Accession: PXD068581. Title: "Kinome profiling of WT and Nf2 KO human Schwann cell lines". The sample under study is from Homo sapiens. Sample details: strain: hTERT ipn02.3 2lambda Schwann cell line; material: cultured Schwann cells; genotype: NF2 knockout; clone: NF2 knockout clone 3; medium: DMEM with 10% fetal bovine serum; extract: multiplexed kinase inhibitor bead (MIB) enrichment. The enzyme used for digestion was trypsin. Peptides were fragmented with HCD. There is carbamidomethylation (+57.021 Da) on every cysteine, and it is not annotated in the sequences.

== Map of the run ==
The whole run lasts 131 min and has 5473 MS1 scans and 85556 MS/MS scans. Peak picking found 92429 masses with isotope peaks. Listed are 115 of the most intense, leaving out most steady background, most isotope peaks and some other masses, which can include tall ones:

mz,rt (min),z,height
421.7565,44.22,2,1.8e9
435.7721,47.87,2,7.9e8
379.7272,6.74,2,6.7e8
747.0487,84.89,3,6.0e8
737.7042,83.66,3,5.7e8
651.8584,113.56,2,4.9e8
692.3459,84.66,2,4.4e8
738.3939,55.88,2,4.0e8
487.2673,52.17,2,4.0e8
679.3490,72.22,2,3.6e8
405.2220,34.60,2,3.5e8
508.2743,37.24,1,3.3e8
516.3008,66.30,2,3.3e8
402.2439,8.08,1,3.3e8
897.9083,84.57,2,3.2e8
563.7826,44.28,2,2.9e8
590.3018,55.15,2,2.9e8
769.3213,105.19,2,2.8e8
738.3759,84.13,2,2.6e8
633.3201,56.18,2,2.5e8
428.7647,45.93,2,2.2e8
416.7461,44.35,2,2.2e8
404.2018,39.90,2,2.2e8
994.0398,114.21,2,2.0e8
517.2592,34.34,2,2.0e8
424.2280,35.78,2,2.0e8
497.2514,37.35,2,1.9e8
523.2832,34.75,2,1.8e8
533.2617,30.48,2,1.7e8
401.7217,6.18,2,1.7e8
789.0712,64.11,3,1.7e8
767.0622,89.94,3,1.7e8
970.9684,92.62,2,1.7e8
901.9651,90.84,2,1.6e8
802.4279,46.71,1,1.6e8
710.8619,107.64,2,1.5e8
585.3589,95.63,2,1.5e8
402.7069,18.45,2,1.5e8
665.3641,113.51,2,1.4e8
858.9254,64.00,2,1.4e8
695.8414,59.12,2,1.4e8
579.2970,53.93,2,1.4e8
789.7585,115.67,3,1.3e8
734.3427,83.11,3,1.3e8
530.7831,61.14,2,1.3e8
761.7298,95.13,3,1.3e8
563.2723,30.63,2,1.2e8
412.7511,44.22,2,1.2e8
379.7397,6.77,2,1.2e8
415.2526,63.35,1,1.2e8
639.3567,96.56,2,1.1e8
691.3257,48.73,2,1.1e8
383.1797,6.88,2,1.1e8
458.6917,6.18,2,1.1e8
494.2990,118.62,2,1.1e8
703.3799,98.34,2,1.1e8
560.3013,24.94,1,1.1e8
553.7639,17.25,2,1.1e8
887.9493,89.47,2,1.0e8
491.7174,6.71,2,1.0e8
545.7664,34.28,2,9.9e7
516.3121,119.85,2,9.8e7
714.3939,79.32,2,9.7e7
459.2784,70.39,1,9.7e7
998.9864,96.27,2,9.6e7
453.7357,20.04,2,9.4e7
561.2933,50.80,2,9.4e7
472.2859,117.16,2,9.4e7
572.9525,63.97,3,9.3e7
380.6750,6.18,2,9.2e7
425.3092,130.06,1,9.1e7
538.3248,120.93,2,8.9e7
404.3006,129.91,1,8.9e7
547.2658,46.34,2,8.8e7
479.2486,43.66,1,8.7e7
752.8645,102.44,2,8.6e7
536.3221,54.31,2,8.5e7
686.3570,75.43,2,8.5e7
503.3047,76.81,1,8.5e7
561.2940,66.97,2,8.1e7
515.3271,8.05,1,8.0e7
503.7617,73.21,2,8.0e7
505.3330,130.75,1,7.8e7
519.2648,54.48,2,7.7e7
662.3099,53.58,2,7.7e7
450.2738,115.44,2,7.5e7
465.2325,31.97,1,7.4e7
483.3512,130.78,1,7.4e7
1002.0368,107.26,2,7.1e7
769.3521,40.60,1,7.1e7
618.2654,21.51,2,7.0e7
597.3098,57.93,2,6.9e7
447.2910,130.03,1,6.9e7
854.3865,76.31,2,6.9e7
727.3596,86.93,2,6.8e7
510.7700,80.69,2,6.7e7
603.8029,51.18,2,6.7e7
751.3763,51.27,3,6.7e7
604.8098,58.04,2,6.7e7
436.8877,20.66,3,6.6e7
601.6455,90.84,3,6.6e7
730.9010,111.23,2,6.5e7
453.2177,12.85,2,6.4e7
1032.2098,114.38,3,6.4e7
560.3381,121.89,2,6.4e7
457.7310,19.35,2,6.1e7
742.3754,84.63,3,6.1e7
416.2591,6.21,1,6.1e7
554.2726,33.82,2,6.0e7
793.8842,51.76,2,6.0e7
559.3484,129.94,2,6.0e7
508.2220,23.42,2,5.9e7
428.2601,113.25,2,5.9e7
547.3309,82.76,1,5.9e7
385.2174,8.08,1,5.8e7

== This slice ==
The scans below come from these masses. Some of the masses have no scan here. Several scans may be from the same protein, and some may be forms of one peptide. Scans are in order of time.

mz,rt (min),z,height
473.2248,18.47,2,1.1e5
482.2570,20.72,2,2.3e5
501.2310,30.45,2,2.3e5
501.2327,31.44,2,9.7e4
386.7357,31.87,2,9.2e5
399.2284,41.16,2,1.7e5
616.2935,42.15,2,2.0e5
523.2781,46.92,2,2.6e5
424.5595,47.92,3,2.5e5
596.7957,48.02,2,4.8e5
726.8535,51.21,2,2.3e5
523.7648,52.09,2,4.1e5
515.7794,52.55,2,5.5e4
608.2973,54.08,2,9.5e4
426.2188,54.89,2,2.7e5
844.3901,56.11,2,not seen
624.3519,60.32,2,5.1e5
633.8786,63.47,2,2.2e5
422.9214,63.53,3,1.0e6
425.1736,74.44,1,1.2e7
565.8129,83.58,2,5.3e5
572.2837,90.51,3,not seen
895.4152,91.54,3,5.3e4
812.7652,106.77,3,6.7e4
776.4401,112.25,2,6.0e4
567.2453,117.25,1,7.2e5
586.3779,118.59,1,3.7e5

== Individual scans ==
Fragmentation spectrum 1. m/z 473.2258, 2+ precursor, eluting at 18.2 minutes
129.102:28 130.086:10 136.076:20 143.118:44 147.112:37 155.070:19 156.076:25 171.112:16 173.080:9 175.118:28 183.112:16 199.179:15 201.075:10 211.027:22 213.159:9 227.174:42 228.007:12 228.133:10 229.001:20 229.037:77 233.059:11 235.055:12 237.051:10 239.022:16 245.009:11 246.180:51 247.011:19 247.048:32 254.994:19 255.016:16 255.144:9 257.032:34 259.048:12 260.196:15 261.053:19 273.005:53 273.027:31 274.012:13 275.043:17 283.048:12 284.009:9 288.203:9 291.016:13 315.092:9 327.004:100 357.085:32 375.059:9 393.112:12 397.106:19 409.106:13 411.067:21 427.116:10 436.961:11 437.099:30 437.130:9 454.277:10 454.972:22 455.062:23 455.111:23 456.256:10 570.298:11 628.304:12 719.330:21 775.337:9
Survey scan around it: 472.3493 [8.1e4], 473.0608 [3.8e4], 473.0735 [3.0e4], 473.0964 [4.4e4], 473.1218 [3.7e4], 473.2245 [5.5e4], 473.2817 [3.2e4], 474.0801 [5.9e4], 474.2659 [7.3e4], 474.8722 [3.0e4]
Annotation:
156.076	y1
628.304	y6
775.337	y7
171.112	b2
719.330	b7
143.118	a2
Candidate sequences:
1. AVM[Oxidation]SNLSAH: 45%
From: Stalled ribosome sensor GCN1 (GCN1, Q92616), if the peptide is right

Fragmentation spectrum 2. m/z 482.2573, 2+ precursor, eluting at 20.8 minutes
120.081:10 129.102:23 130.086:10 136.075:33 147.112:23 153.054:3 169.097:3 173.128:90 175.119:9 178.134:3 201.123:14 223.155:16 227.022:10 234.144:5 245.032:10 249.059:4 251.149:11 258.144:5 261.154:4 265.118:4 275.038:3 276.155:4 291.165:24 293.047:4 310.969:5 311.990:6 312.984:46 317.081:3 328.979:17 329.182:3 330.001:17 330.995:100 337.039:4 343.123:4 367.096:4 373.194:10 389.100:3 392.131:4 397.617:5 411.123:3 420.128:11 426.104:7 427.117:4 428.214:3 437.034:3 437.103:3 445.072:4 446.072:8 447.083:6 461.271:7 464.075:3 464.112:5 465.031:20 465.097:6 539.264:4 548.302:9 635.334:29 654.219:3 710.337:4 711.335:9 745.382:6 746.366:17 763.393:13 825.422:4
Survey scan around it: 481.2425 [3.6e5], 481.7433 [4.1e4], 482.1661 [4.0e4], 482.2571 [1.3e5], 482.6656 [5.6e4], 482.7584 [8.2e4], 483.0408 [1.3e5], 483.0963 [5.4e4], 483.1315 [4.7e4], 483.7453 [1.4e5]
Annotation:
147.112	y1
234.144	y2
291.165	y3
461.271	y5
548.302	y6
635.334	y7
763.393	y8
201.123	b2
329.182	b3
129.102	y1-H2O
130.086	y1-NH3
745.382	y8-H2O
746.366	y8-NH3
373.194	y8-H2O 2+
173.128	a2
258.144	int. SGI
Candidate sequences:
1. SLQSSGIGSK: 99%
From: Stalled ribosome sensor GCN1 (GCN1, Q92616)

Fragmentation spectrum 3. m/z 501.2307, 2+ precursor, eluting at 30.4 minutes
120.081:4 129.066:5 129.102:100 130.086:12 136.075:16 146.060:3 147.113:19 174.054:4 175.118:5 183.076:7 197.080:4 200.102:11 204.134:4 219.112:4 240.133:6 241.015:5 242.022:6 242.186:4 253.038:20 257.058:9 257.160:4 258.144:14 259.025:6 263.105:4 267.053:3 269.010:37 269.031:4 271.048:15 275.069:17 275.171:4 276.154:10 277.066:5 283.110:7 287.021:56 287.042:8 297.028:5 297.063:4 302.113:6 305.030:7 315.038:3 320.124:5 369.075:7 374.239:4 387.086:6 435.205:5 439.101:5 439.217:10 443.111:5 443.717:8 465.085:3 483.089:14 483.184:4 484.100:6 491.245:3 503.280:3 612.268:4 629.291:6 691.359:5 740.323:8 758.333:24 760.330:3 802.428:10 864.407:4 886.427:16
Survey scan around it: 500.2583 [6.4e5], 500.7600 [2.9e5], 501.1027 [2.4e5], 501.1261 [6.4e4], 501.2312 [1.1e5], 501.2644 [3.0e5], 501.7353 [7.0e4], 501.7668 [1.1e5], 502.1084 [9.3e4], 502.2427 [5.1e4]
Annotation:
147.113	y1
275.171	y2
491.245	y4
691.359	y6
612.268	b5
129.102	y1-H2O
130.086	y1-NH3
257.160	y2-H2O
258.144	y2-NH3
283.110	a2
136.075	Y immonium
Candidate sequences:
1. M[Oxidation]YSLTDQK: 85%
From: Stalled ribosome sensor GCN1 (GCN1, Q92616)

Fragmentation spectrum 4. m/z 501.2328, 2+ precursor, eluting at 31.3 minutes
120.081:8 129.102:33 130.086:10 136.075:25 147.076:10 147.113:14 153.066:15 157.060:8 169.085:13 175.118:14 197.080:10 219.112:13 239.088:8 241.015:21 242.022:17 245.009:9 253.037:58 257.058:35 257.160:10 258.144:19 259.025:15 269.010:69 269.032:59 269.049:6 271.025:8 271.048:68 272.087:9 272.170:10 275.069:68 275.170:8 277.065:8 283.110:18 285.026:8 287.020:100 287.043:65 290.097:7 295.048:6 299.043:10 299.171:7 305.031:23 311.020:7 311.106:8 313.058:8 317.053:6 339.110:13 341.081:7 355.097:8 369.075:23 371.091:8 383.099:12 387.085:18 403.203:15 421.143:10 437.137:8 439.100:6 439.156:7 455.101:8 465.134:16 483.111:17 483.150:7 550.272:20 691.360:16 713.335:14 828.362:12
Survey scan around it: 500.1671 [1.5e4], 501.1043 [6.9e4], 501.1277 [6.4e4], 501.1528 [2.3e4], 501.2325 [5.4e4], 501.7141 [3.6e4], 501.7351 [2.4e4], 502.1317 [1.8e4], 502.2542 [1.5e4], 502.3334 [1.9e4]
Annotation:
147.113	y1
275.170	y2
691.360	y6
311.106	b2
129.102	y1-H2O
130.086	y1-NH3
257.160	y2-H2O
258.144	y2-NH3
283.110	a2
136.075	Y immonium
Candidate sequences:
1. M[Oxidation]YSLTDQK: 45%
From: Stalled ribosome sensor GCN1 (GCN1, Q92616), if the peptide is right

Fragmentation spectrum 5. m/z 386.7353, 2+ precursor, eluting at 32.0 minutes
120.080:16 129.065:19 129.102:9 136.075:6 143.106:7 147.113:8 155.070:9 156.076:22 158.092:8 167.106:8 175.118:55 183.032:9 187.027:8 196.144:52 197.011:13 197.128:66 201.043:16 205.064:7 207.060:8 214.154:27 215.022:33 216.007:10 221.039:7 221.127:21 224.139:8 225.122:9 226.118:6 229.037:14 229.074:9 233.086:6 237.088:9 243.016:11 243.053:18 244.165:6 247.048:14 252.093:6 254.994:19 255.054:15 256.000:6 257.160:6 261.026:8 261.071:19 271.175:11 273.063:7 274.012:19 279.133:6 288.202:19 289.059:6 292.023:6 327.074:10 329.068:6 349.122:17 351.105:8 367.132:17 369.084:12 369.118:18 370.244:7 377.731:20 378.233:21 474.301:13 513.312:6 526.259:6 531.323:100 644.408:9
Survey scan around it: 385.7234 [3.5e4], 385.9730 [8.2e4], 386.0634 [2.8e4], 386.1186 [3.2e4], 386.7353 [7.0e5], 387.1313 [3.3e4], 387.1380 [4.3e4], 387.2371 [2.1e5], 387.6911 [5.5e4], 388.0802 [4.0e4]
Annotation:
175.118	y1
288.202	y2
474.301	y4
531.323	y5
644.408	y6
158.092	y1-NH3
370.244	y3-NH3
513.312	y5-H2O
257.160	y5-H2O 2+
224.139	b2-H2O
225.122	b2-NH3
214.154	a2
271.175	a3
377.731	precursor-H2O 2+
Candidate sequences:
1. QIGSVIR: 99%
From: Stalled ribosome sensor GCN1 (GCN1, Q92616)

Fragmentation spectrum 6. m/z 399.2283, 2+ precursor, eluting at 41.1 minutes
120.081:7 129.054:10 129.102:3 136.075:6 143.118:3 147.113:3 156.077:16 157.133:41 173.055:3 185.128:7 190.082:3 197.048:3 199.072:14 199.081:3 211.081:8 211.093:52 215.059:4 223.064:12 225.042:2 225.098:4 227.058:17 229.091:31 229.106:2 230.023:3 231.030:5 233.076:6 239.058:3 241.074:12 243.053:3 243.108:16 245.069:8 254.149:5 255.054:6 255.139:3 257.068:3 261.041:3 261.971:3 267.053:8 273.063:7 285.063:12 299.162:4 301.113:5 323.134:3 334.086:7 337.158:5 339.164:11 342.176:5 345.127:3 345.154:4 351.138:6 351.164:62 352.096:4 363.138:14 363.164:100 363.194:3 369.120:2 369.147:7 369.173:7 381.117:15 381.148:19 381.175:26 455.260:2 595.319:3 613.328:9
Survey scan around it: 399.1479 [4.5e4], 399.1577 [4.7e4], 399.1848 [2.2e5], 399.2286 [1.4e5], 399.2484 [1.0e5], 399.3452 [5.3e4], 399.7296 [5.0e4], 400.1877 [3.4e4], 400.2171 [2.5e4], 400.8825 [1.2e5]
Annotation:
156.077	y1
243.108	y2
342.176	y3
455.260	y4
613.328	y6
185.128	b2
225.098	y2-H2O
595.319	y6-H2O
157.133	a2
Candidate sequences:
1. ALGTLVSH: 75%
From: Stalled ribosome sensor GCN1 (GCN1, Q92616), if the peptide is right

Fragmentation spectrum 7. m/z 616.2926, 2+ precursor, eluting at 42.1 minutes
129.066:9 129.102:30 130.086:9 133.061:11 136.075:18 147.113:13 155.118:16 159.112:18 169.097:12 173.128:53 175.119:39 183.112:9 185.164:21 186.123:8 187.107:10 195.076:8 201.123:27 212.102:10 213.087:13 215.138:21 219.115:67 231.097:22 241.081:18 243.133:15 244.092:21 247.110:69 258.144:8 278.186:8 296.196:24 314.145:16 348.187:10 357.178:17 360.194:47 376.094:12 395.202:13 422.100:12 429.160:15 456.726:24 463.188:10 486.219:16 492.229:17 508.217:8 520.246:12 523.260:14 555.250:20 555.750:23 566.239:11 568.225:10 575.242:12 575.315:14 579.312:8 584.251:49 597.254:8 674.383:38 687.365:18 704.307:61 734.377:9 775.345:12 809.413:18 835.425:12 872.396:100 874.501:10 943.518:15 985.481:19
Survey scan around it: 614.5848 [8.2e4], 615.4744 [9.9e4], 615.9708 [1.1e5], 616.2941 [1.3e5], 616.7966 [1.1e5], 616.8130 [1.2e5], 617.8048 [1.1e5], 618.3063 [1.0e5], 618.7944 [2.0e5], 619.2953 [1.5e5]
Annotation:
147.113	y1
492.229	y4
704.307	y6
775.345	y7
872.396	y8
985.481	y9
247.110	b2
360.194	b3
129.102	y1-H2O
130.086	y1-NH3
258.144	y2-H2O
183.112	b2-CH4SO
296.196	b3-CH4SO
219.115	a2
429.160	int. PDTD
597.254	int. PAPDTD
Candidate sequences:
1. M[Oxidation]VLPAPDTDEK: 99%
From: Stalled ribosome sensor GCN1 (GCN1, Q92616)

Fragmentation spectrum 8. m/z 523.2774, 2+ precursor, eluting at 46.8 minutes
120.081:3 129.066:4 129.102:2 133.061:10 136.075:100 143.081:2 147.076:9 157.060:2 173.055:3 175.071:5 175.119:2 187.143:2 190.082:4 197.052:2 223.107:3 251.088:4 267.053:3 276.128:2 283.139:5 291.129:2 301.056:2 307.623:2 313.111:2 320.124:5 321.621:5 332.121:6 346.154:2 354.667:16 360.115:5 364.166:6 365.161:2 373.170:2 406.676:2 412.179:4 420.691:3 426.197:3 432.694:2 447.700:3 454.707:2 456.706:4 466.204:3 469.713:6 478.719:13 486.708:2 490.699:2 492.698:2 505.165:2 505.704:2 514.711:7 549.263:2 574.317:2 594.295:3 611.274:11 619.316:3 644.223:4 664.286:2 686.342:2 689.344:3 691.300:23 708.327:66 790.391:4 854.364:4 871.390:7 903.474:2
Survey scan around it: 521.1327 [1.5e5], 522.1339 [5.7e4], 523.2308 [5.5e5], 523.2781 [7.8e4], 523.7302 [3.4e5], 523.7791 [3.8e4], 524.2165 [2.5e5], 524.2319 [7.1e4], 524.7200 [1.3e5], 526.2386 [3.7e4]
Annotation:
574.317	y5
689.344	y6
790.391	y7
903.474	y8
143.081	b2
129.102	y1-H2O
373.170	y3-NH3
Candidate sequences:
1. AALTDAIQDK: 75%
From: Stalled ribosome sensor GCN1 (GCN1, Q92616), if the peptide is right

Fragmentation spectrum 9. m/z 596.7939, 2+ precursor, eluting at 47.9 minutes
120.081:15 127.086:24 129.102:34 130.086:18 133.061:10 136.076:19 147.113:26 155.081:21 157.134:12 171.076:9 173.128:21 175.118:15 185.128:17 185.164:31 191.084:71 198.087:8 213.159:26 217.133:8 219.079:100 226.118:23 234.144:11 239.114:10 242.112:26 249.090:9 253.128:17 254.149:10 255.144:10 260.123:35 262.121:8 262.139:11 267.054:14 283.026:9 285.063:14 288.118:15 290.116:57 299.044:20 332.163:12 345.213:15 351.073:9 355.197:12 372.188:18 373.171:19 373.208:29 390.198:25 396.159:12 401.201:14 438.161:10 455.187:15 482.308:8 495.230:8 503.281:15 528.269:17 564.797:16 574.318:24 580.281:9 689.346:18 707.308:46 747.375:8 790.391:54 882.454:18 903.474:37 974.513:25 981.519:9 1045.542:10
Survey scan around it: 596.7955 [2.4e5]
Annotation:
147.113	y1
262.139	y2
390.198	y3
503.281	y4
574.318	y5
689.346	y6
790.391	y7
903.474	y8
974.513	y9
1045.542	y10
219.079	b2
290.116	b3
129.102	y1-H2O
130.086	y1-NH3
372.188	y3-H2O
373.171	y3-NH3
155.081	b2-CH4SO
226.118	b3-CH4SO
191.084	a2
262.121	a3
564.797	precursor-CH4SO 2+
157.134	int. AL-CO
185.128	int. AL
288.118	int. TDA
401.201	int. ALTD
Candidate sequences:
1. M[Oxidation]AALTDAIQDK: 99%
From: Stalled ribosome sensor GCN1 (GCN1, Q92616)

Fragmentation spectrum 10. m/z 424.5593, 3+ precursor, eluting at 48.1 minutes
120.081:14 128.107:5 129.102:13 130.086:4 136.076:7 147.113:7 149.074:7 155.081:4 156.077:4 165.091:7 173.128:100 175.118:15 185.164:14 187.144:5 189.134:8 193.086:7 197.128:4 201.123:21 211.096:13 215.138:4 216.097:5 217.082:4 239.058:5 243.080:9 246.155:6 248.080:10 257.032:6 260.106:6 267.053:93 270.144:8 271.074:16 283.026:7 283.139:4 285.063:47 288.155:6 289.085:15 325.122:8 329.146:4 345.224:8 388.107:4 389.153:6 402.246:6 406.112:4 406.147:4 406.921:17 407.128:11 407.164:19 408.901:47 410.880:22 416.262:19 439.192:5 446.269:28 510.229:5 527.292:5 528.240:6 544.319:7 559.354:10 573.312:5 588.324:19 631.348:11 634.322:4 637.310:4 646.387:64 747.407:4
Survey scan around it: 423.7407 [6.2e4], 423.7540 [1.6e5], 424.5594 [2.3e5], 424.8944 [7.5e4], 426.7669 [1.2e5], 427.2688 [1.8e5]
Annotation:
175.118	y1
246.155	y2
345.224	y3
416.262	y4
544.319	y5
631.348	y6
528.240	b6
527.292	y5-NH3
439.192	b5-H2O
510.229	b6-H2O
Candidate sequences:
1. QAGAEALSQAVAR: 90%
From: Stalled ribosome sensor GCN1 (GCN1, Q92616)

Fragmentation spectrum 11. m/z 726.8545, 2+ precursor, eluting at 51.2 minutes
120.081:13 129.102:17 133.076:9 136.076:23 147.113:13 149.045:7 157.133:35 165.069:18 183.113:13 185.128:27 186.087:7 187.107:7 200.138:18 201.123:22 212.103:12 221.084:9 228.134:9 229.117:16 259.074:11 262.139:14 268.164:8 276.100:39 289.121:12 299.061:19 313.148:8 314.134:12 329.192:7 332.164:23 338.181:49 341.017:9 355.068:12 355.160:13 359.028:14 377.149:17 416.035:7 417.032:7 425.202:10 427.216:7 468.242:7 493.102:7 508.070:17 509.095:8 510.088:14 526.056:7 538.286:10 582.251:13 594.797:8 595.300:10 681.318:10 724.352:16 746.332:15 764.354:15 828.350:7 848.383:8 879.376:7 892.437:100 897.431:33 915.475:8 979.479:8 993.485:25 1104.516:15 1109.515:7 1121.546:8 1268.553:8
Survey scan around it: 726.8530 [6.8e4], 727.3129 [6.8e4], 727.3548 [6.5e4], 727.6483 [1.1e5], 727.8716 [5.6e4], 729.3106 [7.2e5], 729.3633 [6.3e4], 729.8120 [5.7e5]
Annotation:
147.113	y1
262.139	y2
425.202	y3
538.286	y4
724.352	y6
892.437	y8
993.485	y9
1121.546	y10
185.128	b2
332.164	b3
129.102	y1-H2O
1104.516	y10-NH3
268.164	b3-CH4SO
157.133	a2
355.160	int. PAGE
377.149	int. M[Oxidation]QT
468.242	int. PAGEL
136.076	Y immonium
Candidate sequences:
1. AIM[Oxidation]QTPAGELYDK: 99%
From: Stalled ribosome sensor GCN1 (GCN1, Q92616)

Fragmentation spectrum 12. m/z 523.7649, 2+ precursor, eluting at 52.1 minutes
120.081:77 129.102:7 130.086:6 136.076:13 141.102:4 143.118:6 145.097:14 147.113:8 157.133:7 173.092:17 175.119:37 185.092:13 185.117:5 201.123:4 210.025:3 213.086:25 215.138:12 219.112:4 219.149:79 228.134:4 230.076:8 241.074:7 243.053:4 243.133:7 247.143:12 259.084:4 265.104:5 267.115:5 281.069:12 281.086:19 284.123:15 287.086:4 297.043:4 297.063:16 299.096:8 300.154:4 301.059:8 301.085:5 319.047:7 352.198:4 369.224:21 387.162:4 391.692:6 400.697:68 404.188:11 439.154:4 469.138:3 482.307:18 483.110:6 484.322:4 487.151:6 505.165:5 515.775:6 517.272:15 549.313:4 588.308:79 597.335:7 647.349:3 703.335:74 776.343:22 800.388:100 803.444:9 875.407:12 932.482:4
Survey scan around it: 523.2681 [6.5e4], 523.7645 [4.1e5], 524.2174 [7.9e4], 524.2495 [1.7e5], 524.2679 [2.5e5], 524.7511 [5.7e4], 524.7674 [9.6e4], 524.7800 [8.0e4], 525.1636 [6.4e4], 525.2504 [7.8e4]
Annotation:
175.119	y1
404.188	y3
517.272	y4
588.308	y5
703.335	y6
800.388	y7
400.697	y7 2+
247.143	b2
387.162	y3-NH3
391.692	y7-H2O 2+
219.149	a2
185.092	int. PD-CO
213.086	int. PD
228.134	int. LN
230.076	int. ND
284.123	int. PDA
300.154	int. DAL
120.081	F immonium
Candidate sequences:
1. FVPDALNDR: 99%
From: Stalled ribosome sensor GCN1 (GCN1, Q92616)

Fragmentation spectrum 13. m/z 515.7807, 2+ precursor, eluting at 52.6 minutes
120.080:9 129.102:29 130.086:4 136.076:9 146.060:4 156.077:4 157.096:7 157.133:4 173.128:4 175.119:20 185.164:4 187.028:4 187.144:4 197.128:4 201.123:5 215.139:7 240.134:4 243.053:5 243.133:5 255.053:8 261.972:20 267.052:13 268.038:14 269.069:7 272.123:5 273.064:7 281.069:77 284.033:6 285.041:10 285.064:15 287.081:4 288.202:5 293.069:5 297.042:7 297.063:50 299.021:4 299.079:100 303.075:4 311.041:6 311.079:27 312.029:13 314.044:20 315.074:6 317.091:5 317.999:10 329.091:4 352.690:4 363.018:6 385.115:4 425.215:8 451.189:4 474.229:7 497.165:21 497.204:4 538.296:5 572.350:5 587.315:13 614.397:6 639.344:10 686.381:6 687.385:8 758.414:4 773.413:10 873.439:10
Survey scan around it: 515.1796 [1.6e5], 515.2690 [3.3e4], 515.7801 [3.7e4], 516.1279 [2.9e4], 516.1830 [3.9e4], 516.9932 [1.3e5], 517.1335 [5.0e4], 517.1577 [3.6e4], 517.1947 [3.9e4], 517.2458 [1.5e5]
Annotation:
175.119	y1
474.229	y4
587.315	y5
686.381	y6
773.413	y7
240.134	b3-H2O
Candidate sequences:
1. GSLSVLSPDR: 85%
From: Stalled ribosome sensor GCN1 (GCN1, Q92616)

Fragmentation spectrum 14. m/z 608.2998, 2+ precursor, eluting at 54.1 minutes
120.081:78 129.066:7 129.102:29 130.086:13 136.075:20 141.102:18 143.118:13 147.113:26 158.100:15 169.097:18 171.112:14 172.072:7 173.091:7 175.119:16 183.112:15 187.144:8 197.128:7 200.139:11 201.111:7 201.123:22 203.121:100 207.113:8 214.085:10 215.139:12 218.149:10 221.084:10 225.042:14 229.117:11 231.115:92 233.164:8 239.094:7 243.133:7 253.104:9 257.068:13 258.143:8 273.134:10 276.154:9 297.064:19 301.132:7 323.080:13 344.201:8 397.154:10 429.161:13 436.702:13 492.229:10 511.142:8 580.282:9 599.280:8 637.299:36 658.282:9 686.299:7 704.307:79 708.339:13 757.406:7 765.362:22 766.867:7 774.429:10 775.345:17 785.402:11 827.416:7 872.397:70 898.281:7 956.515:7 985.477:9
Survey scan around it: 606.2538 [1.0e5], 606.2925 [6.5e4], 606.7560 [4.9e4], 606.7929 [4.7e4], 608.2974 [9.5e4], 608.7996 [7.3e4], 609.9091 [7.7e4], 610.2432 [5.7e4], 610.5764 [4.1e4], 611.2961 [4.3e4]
Against scan 7, this peptide measures about 15.99 Da lighter. Shared peaks include scan 7's y1, y4, y6, y7, y8 and y9. Shifted by that mass: that scan's b3 to 344.201.
Annotation:
147.113	y1
276.154	y2
492.229	y4
704.307	y6
775.345	y7
872.397	y8
436.702	y8 2+
985.477	y9
231.115	b2
344.201	b3
129.102	y1-H2O
130.086	y1-NH3
258.143	y2-H2O
686.299	y6-H2O
203.121	a2
141.102	int. PA-CO
169.097	int. PA
429.161	int. PDTD
Candidate sequences:
1. MVLPAPDTDEK: 99%
From: Stalled ribosome sensor GCN1 (GCN1, Q92616)

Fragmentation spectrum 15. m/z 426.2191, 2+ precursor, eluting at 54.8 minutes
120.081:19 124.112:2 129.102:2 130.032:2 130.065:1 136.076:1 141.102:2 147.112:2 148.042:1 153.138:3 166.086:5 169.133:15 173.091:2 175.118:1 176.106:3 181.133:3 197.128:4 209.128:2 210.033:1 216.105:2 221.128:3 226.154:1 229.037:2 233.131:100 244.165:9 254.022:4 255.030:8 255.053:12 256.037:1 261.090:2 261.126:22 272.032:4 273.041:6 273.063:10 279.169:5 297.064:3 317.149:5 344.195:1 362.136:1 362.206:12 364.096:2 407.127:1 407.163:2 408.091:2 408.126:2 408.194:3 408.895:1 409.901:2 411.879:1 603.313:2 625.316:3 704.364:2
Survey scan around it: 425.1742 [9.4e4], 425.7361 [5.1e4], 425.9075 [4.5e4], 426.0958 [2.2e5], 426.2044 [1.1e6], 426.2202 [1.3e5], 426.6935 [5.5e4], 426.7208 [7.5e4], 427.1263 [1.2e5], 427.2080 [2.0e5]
Annotation:
147.112	y1
244.165	y2
603.313	y5
704.364	y6
129.102	y1-H2O
226.154	y2-H2O
221.128	a2
120.081	F immonium
Candidate sequences:
1. FTMEVPK: 90%
From: Stalled ribosome sensor GCN1 (GCN1, Q92616)

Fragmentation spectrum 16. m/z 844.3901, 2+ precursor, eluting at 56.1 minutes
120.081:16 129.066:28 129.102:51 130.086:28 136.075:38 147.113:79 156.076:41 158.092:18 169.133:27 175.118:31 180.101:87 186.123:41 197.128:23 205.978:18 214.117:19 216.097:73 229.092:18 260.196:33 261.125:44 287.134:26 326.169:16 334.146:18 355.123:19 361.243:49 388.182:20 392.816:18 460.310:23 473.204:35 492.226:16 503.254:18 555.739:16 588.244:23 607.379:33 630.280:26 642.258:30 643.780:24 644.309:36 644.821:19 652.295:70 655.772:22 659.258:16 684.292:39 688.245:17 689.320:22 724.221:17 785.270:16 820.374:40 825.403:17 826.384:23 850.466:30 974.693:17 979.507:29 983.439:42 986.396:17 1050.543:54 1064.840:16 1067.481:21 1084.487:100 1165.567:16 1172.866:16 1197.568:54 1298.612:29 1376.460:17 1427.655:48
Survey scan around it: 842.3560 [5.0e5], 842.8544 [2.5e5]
Annotation:
175.118	y1
820.374	y7
983.439	y8
492.226	y8 2+
1084.487	y9
1197.568	y10
1298.612	y11
1427.655	y12
261.125	b2
158.092	y1-NH3
197.128	b2-CH4SO
326.169	b3-CH4SO
473.204	b4-H2O
136.075	Y immonium
Candidate sequences:
1. LM[Oxidation]ETLTYEQSSVDR: 99%
From: Stalled ribosome sensor GCN1 (GCN1, Q92616)

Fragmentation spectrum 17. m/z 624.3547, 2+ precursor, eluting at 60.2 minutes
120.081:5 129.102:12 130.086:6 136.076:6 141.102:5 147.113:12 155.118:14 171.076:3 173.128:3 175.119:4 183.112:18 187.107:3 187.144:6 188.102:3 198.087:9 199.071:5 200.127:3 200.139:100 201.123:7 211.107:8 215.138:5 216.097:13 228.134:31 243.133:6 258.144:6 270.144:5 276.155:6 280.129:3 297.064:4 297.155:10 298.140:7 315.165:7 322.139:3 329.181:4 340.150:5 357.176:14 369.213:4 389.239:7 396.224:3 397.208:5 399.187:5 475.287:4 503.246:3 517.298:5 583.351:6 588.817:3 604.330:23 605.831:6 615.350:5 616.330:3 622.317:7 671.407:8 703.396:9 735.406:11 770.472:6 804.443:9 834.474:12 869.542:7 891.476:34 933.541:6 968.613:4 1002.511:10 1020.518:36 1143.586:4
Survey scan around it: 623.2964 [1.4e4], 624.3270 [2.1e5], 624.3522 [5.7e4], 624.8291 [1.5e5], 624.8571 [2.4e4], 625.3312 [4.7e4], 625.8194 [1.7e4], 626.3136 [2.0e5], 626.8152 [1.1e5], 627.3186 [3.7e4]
Annotation:
147.113	y1
475.287	y5
622.317	y6
735.406	y7
834.474	y8
933.541	y9
216.097	b2
315.165	b3
129.102	y1-H2O
130.086	y1-NH3
200.139	y2-H2O
201.123	y2-NH3
671.407	y7-CH4SO
770.472	y8-CH4SO
869.542	y9-CH4SO
968.613	y10-CH4SO
198.087	b2-H2O
199.071	b2-NH3
297.155	b3-H2O
298.140	b3-NH3
396.224	b4-H2O
397.208	b4-NH3
188.102	a2
615.350	precursor-H2O 2+
258.144	int. GSL
329.181	int. GSLA
Candidate sequences:
1. QSVVVLM[Oxidation]GSLAK: 99%
From: Stalled ribosome sensor GCN1 (GCN1, Q92616)
Probably co-isolated: NLESTVSQIEK, charge 2, m/z 624.33; its peaks: b2 228.134, y2 276.155, b3 357.176, y3 389.239, y4 517.298, y5 604.330, y6 703.396, y7 804.443, y8 891.476, y9 1020.518

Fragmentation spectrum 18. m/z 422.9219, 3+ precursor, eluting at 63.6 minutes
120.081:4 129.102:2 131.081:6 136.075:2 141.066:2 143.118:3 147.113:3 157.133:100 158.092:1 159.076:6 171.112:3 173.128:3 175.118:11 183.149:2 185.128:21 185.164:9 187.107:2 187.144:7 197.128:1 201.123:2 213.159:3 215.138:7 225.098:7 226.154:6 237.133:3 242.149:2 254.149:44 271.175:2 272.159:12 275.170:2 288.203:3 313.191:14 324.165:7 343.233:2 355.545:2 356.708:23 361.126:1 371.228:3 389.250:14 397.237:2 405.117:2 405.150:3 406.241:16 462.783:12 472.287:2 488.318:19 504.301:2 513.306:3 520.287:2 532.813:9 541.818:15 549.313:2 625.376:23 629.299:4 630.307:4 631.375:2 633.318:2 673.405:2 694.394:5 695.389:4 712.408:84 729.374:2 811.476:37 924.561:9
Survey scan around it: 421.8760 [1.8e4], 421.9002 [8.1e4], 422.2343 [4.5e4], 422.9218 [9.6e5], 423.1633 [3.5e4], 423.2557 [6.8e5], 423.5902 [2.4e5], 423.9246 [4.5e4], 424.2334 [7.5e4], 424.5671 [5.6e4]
Annotation:
175.118	y1
288.203	y2
389.250	y3
488.318	y4
625.376	y5
313.191	y5 2+
712.408	y6
356.708	y6 2+
811.476	y7
406.241	y7 2+
924.561	y8
462.783	y8 2+
513.306	y9 2+
541.818	y10 2+
185.128	b2
242.149	b3
158.092	y1-NH3
271.175	y2-NH3
694.394	y6-H2O
695.389	y6-NH3
397.237	y7-H2O 2+
504.301	y9-H2O 2+
532.813	y10-H2O 2+
157.133	a2
131.081	int. GT-CO
141.066	int. GT-H2O
143.118	int. LG-CO
159.076	int. GT
171.112	int. LG
173.128	int. VT-CO
185.164	int. LV-CO
187.107	int. VS
187.144	int. TL-CO
197.128	int. TL-H2O
201.123	int. VT
213.159	int. LV
215.138	int. TL
225.098	int. SH
237.133	int. HV
254.149	int. LGT-H2O
272.159	int. LGT
324.165	int. VSH
371.228	int. GTLV
Candidate sequences:
1. ALGTLVSHVTLR: 99%
From: Stalled ribosome sensor GCN1 (GCN1, Q92616)

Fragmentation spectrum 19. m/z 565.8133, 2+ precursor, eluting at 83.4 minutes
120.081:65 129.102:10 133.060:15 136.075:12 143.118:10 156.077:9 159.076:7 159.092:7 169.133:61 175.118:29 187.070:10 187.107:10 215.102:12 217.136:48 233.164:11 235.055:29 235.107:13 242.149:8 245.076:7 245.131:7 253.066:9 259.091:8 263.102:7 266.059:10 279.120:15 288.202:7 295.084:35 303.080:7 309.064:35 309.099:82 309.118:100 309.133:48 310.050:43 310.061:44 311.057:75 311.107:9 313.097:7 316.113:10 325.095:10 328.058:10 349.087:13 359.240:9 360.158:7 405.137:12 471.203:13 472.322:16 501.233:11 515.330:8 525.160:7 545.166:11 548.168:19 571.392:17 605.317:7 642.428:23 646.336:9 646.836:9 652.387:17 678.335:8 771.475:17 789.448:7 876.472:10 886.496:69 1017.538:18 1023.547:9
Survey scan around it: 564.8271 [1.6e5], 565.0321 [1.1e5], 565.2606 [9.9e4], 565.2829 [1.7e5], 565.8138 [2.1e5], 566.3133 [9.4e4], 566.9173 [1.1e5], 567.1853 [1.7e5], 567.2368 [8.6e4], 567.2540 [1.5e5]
Annotation:
175.118	y1
288.202	y2
359.240	y3
472.322	y4
571.392	y5
642.428	y6
771.475	y7
886.496	y8
1017.538	y9
245.131	b2
360.158	b3
217.136	a2
316.113	int. DEA
Candidate sequences:
1. LMDEAVLALR: 99%
From: Stalled ribosome sensor GCN1 (GCN1, Q92616)

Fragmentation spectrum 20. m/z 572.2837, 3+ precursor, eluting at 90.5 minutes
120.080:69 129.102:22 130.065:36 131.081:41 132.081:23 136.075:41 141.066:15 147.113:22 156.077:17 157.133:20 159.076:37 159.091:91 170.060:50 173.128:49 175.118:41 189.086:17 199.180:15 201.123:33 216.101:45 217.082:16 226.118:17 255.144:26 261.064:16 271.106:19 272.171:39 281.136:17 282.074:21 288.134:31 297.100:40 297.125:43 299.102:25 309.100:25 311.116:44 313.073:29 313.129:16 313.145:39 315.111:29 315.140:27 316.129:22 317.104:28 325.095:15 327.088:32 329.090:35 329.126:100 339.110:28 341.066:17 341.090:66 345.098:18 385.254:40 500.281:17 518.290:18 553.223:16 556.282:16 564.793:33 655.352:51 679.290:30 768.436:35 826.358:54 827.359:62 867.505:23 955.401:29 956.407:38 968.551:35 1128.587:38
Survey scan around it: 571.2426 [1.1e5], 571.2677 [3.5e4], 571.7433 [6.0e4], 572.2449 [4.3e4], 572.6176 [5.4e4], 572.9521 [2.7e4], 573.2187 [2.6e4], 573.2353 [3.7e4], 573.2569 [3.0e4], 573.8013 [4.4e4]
Annotation:
175.118	y1
518.290	y4
655.352	y5
768.436	y6
867.505	y7
968.551	y8
1128.587	y9
564.793	y9 2+
159.076	b2
500.281	y4-H2O
556.282	y9-NH3 2+
141.066	b2-H2O
131.081	a2
Candidate sequences:
1. ASEDALCTVLHLTER: 99%
From: Stalled ribosome sensor GCN1 (GCN1, Q92616)

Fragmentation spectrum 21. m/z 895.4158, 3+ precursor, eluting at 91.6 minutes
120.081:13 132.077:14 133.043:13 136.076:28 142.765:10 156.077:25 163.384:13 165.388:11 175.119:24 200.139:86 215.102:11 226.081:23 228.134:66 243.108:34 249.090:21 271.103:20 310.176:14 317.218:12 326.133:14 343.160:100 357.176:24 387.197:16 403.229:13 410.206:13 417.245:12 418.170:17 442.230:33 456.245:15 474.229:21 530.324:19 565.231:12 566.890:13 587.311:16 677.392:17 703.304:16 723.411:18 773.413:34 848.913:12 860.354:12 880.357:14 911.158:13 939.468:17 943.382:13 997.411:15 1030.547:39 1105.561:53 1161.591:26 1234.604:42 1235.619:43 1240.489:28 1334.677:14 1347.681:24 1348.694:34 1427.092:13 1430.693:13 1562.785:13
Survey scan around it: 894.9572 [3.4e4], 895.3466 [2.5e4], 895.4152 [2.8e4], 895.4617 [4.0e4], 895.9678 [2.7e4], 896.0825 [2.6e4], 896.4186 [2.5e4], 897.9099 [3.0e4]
Compared with scan 13, this peptide measures about 1653.68 Da heavier. Shared peaks include scan 13's y1, y4, y5 and y7.
Annotation:
175.119	y1
387.197	y3
474.229	y4
587.311	y5
773.413	y7
1030.547	y10
1161.591	y11
249.090	b2
565.231	b5
Candidate sequences:
1. M[Oxidation]TTQSPLNQSSM[Oxidation]NAMGSLSVLSPDR: 85%
From: Stalled ribosome sensor GCN1 (GCN1, Q92616)

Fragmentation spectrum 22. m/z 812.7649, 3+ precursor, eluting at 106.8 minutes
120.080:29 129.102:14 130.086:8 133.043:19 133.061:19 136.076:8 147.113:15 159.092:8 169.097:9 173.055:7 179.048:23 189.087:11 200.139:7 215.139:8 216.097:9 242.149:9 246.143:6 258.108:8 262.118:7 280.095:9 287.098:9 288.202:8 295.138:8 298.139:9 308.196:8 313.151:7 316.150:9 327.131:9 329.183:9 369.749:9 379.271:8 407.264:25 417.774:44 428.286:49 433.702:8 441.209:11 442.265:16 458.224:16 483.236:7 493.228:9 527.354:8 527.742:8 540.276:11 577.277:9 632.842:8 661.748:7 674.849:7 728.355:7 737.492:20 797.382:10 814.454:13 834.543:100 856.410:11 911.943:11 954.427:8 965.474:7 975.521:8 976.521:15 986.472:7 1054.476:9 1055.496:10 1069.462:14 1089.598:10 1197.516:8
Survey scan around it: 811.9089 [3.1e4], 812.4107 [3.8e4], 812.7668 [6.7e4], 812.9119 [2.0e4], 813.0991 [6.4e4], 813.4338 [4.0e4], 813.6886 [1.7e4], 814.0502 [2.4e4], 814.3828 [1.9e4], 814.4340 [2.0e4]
Annotation:
147.113	y1
428.286	y4
527.354	y5
737.492	y7
834.543	y8
417.774	y8 2+
189.087	b2
728.355	b7
856.410	b8
129.102	y1-H2O
130.086	y1-NH3
1054.476	b10-H2O
295.138	int. PSQ-H2O
298.139	int. ESV-H2O
308.196	int. LPP
313.151	int. PSQ
316.150	int. ESV
407.264	int. PPLV
441.209	int. PSQQ
540.276	int. PSQQV
133.043	C(cam) immonium
Candidate sequences:
1. STPSQQVQESVASCLPPLVPAIK: 90%
From: Stalled ribosome sensor GCN1 (GCN1, Q92616)

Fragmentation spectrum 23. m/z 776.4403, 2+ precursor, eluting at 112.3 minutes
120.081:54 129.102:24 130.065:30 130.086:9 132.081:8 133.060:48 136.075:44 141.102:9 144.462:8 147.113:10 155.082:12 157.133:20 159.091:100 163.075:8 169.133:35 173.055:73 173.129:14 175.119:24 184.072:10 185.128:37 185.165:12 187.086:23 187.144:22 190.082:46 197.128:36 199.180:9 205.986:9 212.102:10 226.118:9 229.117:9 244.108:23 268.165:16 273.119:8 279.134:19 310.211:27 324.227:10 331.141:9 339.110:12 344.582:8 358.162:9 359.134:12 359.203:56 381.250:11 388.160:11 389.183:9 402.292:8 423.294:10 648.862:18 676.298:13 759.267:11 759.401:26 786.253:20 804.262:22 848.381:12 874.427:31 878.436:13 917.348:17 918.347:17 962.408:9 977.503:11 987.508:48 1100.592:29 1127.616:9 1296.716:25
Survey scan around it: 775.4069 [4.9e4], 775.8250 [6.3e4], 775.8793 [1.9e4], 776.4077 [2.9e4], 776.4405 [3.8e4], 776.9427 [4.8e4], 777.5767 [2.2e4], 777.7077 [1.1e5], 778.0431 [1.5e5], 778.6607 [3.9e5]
Annotation:
175.119	y1
359.203	y3
759.401	y7
874.427	y8
987.508	y9
1100.592	y10
1296.716	y12
648.862	y12 2+
185.128	b2
157.133	a2
268.165	int. APV
310.211	int. PVL
381.250	int. IAPV
423.294	int. PVLL
Candidate sequences:
1. AIAPVLLDALTDPSR: 99%
From: Stalled ribosome sensor GCN1 (GCN1, Q92616)

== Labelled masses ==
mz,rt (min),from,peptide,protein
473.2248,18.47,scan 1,AVM[Oxidation]SNLSAH (only a guess),"GCN1, if the peptide is right"
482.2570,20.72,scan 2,SLQSSGIGSK,GCN1
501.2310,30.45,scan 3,M[Oxidation]YSLTDQK,GCN1
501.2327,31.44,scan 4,M[Oxidation]YSLTDQK (only a guess),"GCN1, if the peptide is right"
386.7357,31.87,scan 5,QIGSVIR,GCN1
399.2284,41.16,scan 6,ALGTLVSH (uncertain),"GCN1, if the peptide is right"
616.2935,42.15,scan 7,M[Oxidation]VLPAPDTDEK,GCN1
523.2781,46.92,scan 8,AALTDAIQDK (uncertain),"GCN1, if the peptide is right"
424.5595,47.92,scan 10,QAGAEALSQAVAR,GCN1
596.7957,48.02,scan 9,M[Oxidation]AALTDAIQDK,GCN1
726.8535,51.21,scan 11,AIM[Oxidation]QTPAGELYDK,GCN1
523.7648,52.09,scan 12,FVPDALNDR,GCN1
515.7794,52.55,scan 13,GSLSVLSPDR,GCN1
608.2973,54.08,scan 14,MVLPAPDTDEK,GCN1
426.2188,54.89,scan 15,FTMEVPK,GCN1
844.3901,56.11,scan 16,LM[Oxidation]ETLTYEQSSVDR,GCN1
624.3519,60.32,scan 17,QSVVVLM[Oxidation]GSLAK,GCN1
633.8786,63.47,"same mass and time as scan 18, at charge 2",ALGTLVSHVTLR,GCN1
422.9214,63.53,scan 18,ALGTLVSHVTLR,GCN1
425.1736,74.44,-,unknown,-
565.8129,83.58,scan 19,LMDEAVLALR,GCN1
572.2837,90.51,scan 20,ASEDALCTVLHLTER,GCN1
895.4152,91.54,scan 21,M[Oxidation]TTQSPLNQSSM[Oxidation]NAMGSLSVLSPDR,GCN1
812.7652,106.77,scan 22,STPSQQVQESVASCLPPLVPAIK,GCN1
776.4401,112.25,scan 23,AIAPVLLDALTDPSR,GCN1
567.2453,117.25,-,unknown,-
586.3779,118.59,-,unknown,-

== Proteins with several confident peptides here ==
- Scans 2, 3, 5, 7, 9, 10, 11, 12, 13, 14, 15, 16, 17, 18, 19, 20, 21, 22 and 23: 18 peptides of Stalled ribosome sensor GCN1 (GCN1, Q92616). These scans cover residues 92-101, 314-323, 417-423, 534-548, 713-737, 764-776, 915-926, 1111-1121, 1177-1189, 1260-1268, 1317-1328, 1349-1371, 1419-1429, 1564-1570, 1576-1590, 1642-1649 and 1700-1713 of its 2671 residues. Scans 1, 4, 6 and 8 may belong here too.